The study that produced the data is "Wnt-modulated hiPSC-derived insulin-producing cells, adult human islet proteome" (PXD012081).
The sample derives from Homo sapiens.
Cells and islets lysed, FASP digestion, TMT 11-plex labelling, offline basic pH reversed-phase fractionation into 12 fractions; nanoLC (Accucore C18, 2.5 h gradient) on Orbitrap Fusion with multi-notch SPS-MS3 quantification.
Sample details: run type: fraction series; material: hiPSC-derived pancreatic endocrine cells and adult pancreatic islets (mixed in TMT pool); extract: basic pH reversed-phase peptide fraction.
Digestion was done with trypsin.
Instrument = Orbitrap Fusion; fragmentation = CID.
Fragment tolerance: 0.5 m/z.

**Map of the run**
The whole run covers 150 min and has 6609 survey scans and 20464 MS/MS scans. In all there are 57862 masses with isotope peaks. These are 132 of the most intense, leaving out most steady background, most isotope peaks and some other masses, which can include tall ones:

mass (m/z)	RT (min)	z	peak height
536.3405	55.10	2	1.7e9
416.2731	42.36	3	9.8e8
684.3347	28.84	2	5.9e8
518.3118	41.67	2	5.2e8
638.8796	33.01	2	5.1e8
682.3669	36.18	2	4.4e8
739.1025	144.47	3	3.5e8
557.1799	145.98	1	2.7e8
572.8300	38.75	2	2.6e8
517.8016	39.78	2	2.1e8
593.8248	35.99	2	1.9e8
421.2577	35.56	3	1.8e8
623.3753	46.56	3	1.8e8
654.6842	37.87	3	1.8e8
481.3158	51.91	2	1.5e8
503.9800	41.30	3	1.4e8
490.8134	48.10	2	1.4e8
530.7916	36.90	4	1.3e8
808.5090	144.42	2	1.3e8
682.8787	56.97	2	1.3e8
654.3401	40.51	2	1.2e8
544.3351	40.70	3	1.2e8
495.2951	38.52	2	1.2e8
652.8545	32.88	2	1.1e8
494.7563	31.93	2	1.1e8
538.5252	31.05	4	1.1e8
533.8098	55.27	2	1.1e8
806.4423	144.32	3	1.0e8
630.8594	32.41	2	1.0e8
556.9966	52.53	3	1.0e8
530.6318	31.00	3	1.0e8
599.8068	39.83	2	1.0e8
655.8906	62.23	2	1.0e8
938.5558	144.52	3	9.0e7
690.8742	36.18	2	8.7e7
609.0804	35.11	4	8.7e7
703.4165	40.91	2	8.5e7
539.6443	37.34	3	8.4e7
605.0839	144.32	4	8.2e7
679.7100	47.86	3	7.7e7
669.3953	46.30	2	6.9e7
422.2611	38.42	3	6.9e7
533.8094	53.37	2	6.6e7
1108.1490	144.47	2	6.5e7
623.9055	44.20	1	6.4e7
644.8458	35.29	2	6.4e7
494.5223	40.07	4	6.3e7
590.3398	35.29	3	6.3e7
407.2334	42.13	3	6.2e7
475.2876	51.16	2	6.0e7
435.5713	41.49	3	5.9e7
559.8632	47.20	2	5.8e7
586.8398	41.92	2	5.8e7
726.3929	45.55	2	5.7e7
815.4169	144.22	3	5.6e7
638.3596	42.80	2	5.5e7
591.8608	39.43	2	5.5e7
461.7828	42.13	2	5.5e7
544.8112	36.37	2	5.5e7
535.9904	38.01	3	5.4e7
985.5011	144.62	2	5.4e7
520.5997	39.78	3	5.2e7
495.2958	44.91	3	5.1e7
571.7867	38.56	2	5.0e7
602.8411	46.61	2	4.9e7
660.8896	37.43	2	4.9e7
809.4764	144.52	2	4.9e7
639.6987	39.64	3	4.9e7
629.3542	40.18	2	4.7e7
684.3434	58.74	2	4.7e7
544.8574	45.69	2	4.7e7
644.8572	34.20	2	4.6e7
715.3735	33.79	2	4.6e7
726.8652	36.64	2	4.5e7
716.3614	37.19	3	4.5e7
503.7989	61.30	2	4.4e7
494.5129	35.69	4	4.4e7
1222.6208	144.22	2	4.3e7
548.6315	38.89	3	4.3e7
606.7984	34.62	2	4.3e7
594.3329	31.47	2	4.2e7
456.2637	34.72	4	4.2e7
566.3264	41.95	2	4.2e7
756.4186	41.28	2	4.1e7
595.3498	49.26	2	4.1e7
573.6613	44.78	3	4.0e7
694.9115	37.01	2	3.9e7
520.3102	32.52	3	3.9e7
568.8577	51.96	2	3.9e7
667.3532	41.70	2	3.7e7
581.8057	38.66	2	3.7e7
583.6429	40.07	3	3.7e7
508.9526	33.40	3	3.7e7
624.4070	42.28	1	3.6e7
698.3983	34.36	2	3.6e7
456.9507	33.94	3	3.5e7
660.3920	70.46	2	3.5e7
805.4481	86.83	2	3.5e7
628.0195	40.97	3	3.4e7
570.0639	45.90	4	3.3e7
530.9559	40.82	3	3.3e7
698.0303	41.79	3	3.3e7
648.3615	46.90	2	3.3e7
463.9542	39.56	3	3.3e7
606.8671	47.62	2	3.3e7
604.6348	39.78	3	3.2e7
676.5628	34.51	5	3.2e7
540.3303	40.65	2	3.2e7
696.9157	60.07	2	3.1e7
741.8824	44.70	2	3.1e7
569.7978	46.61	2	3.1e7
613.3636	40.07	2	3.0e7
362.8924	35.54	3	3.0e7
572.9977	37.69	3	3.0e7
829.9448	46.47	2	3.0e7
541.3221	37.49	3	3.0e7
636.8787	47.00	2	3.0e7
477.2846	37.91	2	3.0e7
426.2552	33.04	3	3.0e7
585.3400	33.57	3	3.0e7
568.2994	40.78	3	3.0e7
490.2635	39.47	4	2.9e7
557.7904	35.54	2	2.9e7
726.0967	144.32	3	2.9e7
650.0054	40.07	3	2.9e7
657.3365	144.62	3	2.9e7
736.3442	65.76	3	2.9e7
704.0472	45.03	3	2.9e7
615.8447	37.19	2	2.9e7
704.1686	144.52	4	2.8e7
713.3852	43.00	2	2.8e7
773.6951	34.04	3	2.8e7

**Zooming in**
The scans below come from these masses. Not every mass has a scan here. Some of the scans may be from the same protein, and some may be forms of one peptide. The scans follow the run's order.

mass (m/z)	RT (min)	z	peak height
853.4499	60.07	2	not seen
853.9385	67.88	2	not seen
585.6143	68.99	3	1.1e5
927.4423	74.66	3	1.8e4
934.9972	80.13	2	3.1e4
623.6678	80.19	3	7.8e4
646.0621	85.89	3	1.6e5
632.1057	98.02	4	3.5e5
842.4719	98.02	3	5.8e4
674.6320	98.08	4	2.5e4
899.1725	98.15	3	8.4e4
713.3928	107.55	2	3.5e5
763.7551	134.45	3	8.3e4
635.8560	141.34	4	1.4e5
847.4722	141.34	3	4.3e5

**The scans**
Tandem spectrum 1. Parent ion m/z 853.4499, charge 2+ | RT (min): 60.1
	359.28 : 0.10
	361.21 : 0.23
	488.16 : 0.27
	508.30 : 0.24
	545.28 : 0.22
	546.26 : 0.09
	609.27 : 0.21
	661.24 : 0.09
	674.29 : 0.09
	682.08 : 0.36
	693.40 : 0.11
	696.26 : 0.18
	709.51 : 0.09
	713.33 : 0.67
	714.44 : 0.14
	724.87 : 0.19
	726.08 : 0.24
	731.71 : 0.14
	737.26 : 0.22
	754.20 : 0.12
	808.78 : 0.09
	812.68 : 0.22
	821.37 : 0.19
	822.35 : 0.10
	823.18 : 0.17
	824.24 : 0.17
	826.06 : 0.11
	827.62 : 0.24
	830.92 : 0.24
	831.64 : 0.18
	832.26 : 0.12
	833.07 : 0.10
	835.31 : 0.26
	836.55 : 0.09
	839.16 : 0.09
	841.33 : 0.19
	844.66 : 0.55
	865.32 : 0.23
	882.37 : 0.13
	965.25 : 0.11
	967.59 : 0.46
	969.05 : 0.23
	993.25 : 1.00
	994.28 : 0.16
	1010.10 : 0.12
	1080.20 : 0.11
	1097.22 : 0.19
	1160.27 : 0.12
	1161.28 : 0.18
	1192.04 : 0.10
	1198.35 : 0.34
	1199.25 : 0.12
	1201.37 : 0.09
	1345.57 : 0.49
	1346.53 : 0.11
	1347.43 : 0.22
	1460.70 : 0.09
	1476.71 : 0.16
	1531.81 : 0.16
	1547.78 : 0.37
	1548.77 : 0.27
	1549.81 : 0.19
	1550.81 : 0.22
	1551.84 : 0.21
Candidates:
1) (tmt)-MFTQQQPQELAR: firm
Matched peaks: 993.25 b6 | 713.33 y6 | 844.66 prec-H2O++ | 1345.57 y11 | 1198.35 y10 | 488.16 y4 | 508.30 b2 | 361.21 b1 | 865.32 b5 | 737.26 b4 | 1347.43 b9 | 609.27 b3 | 1097.22 y9 | 841.33 y7 | 696.26 y6-NH3 | 824.24 y7-NH3 | 1531.81 b11 | 994.28 b6 isotope | 714.44 y6 isotope | 1199.25 y10 isotope | 1346.53 y11 isotope | 359.28 y3 | 1201.37 b8-NH3 | 1460.70 b10

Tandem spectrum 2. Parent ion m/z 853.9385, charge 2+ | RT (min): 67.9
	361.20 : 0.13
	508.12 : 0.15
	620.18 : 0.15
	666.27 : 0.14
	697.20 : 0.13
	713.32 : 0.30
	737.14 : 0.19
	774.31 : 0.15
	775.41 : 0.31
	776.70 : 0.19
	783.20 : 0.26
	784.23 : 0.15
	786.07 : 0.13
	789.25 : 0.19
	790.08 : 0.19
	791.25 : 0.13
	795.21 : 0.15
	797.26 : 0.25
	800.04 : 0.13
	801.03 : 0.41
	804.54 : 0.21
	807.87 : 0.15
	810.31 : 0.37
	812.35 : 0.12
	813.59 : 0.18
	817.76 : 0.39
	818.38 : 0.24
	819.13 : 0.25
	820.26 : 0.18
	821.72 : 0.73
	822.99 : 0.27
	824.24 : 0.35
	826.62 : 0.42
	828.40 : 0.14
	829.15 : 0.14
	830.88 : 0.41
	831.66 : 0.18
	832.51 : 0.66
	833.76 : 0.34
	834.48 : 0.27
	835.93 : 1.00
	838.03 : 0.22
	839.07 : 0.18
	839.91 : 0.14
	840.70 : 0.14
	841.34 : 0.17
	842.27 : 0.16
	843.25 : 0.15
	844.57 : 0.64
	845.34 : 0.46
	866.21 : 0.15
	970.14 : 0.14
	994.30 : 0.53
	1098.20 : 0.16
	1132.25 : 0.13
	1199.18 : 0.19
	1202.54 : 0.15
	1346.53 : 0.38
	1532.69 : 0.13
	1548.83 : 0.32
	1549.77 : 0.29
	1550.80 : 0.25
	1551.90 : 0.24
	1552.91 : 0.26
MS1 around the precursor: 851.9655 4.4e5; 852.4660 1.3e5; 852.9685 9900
Compared with scan 1, the neutral mass is about 0.98 Da heavier. Recurring here: that scan's b1, b2, b4, y6 and y7.
Candidates:
1) (tmt)-MFTQQ(deam)QPQELAR: good
Matched peaks: 844.57 prec-H2O++ | 994.30 b6 | 1346.53 y11 | 713.32 y6 | 737.14 b4 | 841.34 y7 | 866.21 b5 | 1202.54 b8-NH3 | 508.12 b2 | 361.20 b1 | 1532.69 b11

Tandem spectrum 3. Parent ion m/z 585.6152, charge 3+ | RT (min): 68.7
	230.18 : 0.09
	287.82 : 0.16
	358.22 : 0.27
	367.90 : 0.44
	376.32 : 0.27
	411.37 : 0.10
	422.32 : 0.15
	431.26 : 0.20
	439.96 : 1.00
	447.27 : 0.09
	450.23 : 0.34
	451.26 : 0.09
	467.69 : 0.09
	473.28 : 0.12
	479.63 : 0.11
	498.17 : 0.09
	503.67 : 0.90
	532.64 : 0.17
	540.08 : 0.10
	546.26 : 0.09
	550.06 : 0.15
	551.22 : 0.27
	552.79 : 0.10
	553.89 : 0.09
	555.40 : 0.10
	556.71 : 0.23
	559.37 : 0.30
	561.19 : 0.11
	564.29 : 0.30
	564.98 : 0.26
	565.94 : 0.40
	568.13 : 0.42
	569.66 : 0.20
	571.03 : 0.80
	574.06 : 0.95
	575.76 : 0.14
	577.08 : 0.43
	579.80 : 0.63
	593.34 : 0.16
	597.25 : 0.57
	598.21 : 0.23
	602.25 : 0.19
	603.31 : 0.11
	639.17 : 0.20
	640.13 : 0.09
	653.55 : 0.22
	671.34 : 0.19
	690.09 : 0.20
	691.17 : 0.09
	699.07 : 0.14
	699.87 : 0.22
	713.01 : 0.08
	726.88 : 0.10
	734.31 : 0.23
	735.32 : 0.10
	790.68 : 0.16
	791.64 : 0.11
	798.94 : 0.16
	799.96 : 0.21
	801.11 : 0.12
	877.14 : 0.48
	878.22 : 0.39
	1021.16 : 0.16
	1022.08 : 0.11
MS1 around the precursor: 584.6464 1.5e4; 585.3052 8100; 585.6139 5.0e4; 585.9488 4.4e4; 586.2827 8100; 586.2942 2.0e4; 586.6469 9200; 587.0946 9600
Candidates:
1) (tmt)-QPFC(cam)DGSHFFQR: firm
Matched peaks: 439.96 y7++ | 597.25 y4 | 367.90 y5++ | 577.08 y9++ | 450.23 y3 | 358.22 b1 | 598.21 y4 isotope | 734.31 y5 | 653.55 b9++ | 602.25 b3 | 411.37 y6++ | 726.88 b10++ | 735.32 y5 isotope | 451.26 y3 isotope | 467.69 b6++

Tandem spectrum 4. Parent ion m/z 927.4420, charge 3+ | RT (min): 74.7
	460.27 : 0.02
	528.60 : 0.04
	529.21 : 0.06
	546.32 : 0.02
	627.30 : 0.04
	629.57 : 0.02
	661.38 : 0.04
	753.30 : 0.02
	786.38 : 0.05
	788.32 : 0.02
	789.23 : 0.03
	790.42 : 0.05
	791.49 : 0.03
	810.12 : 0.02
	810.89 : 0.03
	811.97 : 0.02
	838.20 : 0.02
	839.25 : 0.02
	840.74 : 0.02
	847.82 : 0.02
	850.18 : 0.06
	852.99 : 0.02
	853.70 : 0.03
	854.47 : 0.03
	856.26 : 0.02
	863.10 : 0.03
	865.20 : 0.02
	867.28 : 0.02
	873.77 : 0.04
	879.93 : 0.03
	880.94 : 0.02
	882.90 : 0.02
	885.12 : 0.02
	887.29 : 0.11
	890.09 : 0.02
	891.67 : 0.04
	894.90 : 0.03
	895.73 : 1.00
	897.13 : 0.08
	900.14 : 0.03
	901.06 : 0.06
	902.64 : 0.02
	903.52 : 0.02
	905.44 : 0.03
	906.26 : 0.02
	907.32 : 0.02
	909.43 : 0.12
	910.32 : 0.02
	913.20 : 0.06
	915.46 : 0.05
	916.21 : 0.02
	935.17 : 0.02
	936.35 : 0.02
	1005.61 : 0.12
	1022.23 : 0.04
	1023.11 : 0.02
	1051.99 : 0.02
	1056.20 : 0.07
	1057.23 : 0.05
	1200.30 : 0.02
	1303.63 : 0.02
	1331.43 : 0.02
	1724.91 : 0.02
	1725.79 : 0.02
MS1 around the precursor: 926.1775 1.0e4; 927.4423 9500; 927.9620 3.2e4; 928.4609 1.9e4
Candidates:
1) (tmt)-LQSTEFSPSGSETGSPGLQN(deam)GEGQR: good
Matched peaks: 1056.20 y10 | 1057.23 y10 isotope | 1022.23 b7 | 528.60 y10++ | 879.93 y18++ | 853.70 b15-H2O++ | 789.23 y7 | 1023.11 b7 isotope | 935.17 b6 | 1200.30 y12 | 907.32 a6

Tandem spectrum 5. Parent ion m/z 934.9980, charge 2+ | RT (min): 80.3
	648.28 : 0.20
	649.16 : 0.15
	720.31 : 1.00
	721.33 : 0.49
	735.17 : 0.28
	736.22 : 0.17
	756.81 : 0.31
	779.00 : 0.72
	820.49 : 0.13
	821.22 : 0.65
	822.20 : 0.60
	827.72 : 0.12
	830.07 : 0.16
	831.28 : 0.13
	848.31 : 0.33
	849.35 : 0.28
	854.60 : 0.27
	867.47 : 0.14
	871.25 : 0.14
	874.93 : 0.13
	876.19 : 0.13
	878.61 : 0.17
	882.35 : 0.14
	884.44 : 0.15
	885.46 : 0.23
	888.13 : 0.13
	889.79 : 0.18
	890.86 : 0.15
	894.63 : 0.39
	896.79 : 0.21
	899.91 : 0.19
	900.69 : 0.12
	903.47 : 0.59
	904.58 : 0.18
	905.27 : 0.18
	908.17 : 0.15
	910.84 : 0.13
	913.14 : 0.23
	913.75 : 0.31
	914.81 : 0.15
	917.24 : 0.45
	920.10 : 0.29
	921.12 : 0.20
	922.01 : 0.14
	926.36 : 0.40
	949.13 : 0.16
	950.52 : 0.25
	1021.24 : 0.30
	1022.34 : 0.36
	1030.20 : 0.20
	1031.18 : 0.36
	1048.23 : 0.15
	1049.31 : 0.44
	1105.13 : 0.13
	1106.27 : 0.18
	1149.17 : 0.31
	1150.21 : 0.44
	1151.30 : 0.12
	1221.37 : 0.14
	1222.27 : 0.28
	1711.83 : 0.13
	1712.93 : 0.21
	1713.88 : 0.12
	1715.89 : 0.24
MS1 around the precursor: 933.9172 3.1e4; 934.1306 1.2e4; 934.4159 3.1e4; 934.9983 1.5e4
Candidates:
1) (tmt)-TGMESLTVTPC(cam)SK(tmt): firm
Matched peaks: 720.31 y4 | 821.22 y5 | 721.33 y4 isotope | 848.31 b6 | 1149.17 b9 | 1021.24 y7 | 920.10 y6 | 735.17 b5 | 648.28 b4 | 921.12 y6 isotope | 736.22 b5 isotope | 949.13 b7 | 1048.23 b8 | 1221.37 y9

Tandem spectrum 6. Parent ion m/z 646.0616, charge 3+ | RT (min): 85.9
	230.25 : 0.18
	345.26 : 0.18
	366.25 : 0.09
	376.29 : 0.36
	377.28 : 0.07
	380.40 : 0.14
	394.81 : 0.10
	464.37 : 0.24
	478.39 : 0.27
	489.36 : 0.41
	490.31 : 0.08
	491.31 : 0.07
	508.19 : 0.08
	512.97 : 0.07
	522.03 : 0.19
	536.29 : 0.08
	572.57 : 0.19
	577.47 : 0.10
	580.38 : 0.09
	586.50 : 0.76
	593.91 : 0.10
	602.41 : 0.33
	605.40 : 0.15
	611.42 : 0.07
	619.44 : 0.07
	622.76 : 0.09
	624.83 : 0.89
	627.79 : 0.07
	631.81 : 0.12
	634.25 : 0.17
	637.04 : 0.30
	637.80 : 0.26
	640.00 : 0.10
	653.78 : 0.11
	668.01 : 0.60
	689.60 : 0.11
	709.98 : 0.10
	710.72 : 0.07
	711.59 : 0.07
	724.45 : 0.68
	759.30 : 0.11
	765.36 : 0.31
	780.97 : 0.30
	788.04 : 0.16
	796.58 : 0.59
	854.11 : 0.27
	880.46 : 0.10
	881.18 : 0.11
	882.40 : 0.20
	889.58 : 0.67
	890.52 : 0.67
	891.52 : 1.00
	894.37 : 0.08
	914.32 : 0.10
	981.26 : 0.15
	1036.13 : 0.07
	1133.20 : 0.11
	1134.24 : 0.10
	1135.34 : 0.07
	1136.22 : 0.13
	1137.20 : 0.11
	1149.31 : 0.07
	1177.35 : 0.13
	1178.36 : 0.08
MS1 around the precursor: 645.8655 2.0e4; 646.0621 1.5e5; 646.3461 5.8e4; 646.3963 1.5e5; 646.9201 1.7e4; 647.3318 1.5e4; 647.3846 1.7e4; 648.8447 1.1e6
Candidates:
1) (tmt)-DGK(tmt)PVSEYIIK(tmt): firm
Matched peaks: 586.50 b7++ | 724.45 b9++ | 668.01 b8++ | 796.58 y10++ | 489.36 y2 | 376.29 y1 | 602.41 y3 | 765.36 y4 | 780.97 b10++ | 478.39 b5++ | 522.03 b6++ | 345.26 b1 | 380.40 b3++ | 577.47 b7-H2O++ | 580.38 y8-H2O++ | 490.31 y2 isotope | 377.28 y1 isotope

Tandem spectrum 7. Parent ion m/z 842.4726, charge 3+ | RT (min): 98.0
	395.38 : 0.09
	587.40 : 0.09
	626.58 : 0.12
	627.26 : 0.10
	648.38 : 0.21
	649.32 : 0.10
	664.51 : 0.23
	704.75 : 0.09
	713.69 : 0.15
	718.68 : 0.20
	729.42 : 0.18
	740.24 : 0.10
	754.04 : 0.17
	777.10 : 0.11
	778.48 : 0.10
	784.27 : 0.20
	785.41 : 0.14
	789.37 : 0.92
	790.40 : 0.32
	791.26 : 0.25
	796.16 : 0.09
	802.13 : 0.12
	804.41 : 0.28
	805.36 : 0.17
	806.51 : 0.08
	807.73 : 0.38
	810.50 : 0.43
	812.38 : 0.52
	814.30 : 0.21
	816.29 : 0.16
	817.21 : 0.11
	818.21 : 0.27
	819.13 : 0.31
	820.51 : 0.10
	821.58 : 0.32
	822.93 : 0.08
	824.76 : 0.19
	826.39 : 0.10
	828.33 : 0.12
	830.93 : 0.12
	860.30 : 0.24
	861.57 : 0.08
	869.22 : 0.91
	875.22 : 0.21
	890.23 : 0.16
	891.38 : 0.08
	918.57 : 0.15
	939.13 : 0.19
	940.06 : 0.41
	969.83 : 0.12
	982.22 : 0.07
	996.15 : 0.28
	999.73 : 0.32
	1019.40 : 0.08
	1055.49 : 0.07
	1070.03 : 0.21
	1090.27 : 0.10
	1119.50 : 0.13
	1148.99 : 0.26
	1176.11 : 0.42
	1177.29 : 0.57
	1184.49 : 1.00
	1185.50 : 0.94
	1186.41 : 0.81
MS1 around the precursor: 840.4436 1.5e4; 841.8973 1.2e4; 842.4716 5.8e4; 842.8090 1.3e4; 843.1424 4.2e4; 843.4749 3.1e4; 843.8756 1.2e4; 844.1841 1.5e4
Candidates:
1) (tmt)-K(tmt)SDEC(cam)K(tmt)AEIELFVNR: firm
Matched peaks: 789.37 b3 | 869.22 y12++ | 1176.11 b14++ | 790.40 b3 isotope | 996.15 b11++ | 804.41 y11++ | 875.22 b9++ | 1070.03 b12++ | 648.38 y5 | 718.68 b6++ | 754.04 b7++ | 713.69 b12+++ | 918.57 b4 | 1119.50 b13++ | 649.32 y5 isotope | 587.40 b1 | 395.38 b3++ | 1019.40 y8

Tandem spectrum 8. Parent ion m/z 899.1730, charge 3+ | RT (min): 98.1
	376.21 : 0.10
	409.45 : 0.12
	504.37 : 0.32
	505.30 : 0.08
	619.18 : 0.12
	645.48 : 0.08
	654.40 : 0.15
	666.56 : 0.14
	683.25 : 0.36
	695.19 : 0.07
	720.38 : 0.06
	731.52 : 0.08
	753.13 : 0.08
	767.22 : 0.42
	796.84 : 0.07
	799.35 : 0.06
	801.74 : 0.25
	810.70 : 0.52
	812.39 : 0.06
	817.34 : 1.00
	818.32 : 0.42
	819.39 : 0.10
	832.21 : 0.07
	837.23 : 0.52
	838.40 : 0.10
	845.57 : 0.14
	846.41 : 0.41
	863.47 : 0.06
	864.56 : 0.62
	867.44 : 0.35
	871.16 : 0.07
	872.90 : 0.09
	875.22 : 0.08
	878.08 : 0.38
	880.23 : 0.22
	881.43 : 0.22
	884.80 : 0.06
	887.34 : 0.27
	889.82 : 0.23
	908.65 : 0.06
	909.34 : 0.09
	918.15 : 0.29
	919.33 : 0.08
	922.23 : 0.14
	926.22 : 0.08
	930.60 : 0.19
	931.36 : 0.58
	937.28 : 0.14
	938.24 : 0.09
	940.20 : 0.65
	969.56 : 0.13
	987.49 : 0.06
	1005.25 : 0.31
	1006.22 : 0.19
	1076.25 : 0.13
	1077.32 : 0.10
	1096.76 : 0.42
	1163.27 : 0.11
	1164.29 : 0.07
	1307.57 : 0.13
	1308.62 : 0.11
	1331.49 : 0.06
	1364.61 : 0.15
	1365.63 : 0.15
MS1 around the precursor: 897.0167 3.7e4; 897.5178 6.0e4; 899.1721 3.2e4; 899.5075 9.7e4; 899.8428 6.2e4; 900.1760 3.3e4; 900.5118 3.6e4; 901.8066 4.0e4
Candidates:
1) (tmt)-IRPLEVPTTAGPASASTPTDGAK(tmt): firm
Matched peaks: 817.34 y6 | 940.20 b17++ | 810.70 b14++ | 1096.76 b20++ | 818.32 y6 isotope | 767.22 b13++ | 846.41 b15++ | 683.25 b11++ | 504.37 y3 | 1005.25 y8 | 918.15 y7 | 889.82 b16++ | 880.23 y17++ or b16-H2O++ | 1006.22 y8 isotope | 1364.61 b11 | 654.40 b10++ | 1365.63 b11 isotope | 937.28 b6 | 666.56 y12++ | 1076.25 y9 | 1307.57 b10 | 619.18 y4 | 1308.62 b10 isotope | 1163.27 y10 | 376.21 y1 | 1077.32 y9 isotope | 938.24 b6 isotope | 731.52 b12++ | 505.30 y3 isotope | 1164.29 y10 isotope | 695.19 y13++ | 720.38 y5 | 987.49 y8-H2O | 799.35 y6-H2O | 1331.49 y12

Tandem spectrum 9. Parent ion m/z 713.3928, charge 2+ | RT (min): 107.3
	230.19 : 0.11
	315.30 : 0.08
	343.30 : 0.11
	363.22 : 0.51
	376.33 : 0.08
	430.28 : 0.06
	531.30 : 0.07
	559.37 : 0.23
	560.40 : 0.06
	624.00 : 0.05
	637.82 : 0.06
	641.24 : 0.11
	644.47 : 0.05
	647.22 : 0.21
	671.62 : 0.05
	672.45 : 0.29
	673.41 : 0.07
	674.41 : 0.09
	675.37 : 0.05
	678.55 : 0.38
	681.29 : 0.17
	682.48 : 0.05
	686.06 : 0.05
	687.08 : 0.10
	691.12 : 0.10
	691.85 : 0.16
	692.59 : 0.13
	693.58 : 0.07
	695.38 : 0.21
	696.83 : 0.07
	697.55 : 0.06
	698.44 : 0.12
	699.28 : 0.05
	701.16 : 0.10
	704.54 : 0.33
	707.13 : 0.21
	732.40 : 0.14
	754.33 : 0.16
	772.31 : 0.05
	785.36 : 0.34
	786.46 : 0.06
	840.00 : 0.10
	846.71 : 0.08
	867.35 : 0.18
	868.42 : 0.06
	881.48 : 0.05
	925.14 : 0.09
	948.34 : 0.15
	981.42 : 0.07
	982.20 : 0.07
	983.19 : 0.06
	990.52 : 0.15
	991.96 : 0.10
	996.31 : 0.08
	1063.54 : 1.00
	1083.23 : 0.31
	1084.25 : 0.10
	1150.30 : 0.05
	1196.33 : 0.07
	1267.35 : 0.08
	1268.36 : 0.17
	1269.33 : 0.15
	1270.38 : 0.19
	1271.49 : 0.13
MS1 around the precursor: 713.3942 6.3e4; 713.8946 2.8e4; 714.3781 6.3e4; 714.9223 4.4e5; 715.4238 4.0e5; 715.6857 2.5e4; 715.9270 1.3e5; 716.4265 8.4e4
Candidates:
1) (tmt)-LSEILYDSTR: firm
Matched peaks: 1063.54 b7 | 363.22 y3 | 785.36 b5 | 704.54 prec-H2O++ | 1083.23 y9 | 672.45 b4 | 559.37 b3 | 867.35 y7 | 754.33 y6 | 948.34 b6 | 343.30 b1 | 641.24 y5 | 1084.25 y9 isotope | 315.30 a1 | 996.31 y8 | 673.41 b4 isotope | 531.30 a3 | 560.40 b3 isotope | 868.42 y7 isotope | 430.28 b2 | 786.46 b5 isotope | 644.47 a4

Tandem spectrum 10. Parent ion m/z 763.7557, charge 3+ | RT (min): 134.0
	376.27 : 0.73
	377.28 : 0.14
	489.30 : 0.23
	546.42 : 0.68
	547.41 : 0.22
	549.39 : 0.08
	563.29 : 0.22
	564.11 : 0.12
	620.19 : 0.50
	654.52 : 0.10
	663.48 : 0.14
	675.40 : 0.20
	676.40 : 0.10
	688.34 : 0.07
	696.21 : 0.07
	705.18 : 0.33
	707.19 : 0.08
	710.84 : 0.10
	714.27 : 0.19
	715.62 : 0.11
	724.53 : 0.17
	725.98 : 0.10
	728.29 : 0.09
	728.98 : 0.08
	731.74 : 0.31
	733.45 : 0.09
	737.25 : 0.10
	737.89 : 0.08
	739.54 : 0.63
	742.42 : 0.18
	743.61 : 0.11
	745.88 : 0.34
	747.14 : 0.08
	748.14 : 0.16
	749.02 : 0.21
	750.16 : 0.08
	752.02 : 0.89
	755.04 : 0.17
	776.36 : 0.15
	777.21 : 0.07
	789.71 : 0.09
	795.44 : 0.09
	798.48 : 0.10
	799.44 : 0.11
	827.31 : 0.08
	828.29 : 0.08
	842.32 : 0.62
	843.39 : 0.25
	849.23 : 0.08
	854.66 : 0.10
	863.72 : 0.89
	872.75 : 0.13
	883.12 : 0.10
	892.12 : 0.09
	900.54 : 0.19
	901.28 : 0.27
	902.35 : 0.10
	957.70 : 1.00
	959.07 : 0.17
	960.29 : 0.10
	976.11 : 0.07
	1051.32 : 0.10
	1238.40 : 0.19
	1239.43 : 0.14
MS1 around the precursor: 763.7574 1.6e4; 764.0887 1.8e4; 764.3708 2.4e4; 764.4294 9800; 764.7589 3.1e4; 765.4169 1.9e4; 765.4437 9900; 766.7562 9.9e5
Candidates:
1) (tmt)-INGEAQPWLSTSTEGLK(tmt): firm
Matched peaks: 957.70 b16++ | 863.72 y6 or b14-H2O++ | 376.27 y1 | 546.42 y3 | 842.32 b6 | 620.19 b9++ | 705.18 b11-H2O++ | 901.28 b15++ | 843.39 b6 isotope | 489.30 y2 | 547.41 y3 isotope | 563.29 b8++ | 675.40 y4 | 714.27 b5 | 724.53 y11++ | 776.36 y5 | 663.48 b10++ | 377.28 y1 isotope | 872.75 b14++ | 654.52 b10-H2O++ | 676.40 y4 isotope | 892.12 b15-H2O++ | 696.21 b5-H2O | 777.21 y5 isotope

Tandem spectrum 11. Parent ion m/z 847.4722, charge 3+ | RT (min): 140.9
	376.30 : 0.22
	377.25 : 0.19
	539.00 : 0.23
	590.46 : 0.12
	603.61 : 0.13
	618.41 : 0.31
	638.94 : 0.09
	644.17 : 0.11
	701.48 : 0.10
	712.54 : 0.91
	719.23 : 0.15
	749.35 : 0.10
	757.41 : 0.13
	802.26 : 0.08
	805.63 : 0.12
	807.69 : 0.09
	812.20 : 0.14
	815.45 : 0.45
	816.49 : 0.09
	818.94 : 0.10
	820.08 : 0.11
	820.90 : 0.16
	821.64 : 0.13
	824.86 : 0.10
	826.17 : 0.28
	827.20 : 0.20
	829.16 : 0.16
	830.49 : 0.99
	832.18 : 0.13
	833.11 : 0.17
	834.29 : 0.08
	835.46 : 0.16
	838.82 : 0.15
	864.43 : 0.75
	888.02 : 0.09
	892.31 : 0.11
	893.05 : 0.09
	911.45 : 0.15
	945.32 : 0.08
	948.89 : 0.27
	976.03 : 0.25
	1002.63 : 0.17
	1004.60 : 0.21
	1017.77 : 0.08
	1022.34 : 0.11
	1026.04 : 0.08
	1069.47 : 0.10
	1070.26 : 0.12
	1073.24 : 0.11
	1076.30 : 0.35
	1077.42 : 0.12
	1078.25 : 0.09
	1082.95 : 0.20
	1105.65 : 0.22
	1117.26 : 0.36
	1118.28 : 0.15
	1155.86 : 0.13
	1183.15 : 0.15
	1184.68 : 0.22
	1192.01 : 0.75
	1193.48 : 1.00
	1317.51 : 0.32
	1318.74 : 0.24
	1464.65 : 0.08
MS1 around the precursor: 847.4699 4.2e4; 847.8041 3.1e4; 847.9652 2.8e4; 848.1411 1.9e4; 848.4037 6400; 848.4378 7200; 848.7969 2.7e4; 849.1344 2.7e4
Candidates:
1) (tmt)-TANQLMNDFAEK(tmt)ETLK(tmt): firm
Matched peaks: 712.54 y8++ | 1117.26 b8 | 1076.30 y5 | 1317.51 b10-H2O | 948.89 y12++ | 976.03 b13++ | 539.00 y5++ | 1105.65 y15++ | 376.30 y1 | 1082.95 b15++ | 911.45 b12++ | 1118.28 b8 isotope | 719.23 y4 | 757.41 b5 | 590.46 y3 | 1070.26 y14++ | 1077.42 y5 isotope | 644.17 b4 | 892.31 y11++ | 638.94 y7++ | 1464.65 b11

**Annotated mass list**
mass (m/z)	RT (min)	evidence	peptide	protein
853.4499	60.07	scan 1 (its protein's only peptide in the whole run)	(tmt)-MFTQQQPQELAR	KCTD12 (rests on one peptide)
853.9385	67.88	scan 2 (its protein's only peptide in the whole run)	(tmt)-MFTQQ(deam)QPQELAR	KCTD12 (rests on one peptide)
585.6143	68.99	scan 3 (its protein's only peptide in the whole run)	(tmt)-QPFC(cam)DGSHFFQR	CISD3 (rests on one peptide)
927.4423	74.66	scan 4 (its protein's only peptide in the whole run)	(tmt)-LQSTEFSPSGSETGSPGLQN(deam)GEGQR	DMTN (rests on one peptide)
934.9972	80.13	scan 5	(tmt)-TGMESLTVTPC(cam)SK(tmt)	DHX16
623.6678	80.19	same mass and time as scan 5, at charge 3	(tmt)-TGMESLTVTPC(cam)SK(tmt)	DHX16
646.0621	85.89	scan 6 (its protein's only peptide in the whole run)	(tmt)-DGK(tmt)PVSEYIIK(tmt)	BOD1L1 (rests on one peptide)
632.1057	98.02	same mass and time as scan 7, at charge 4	(tmt)-K(tmt)SDEC(cam)K(tmt)AEIELFVNR	TM9SF2
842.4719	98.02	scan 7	(tmt)-K(tmt)SDEC(cam)K(tmt)AEIELFVNR	TM9SF2
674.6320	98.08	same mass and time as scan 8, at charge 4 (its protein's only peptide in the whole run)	(tmt)-IRPLEVPTTAGPASASTPTDGAK(tmt)	PRR12 (rests on one peptide)
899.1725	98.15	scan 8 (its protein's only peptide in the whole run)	(tmt)-IRPLEVPTTAGPASASTPTDGAK(tmt)	PRR12 (rests on one peptide)
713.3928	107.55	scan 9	(tmt)-LSEILYDSTR	TENM3
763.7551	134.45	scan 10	(tmt)-INGEAQPWLSTSTEGLK(tmt)	IRF2BP2
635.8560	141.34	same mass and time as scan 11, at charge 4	(tmt)-TANQLMNDFAEK(tmt)ETLK(tmt)	RAD50
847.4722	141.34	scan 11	(tmt)-TANQLMNDFAEK(tmt)ETLK(tmt)	RAD50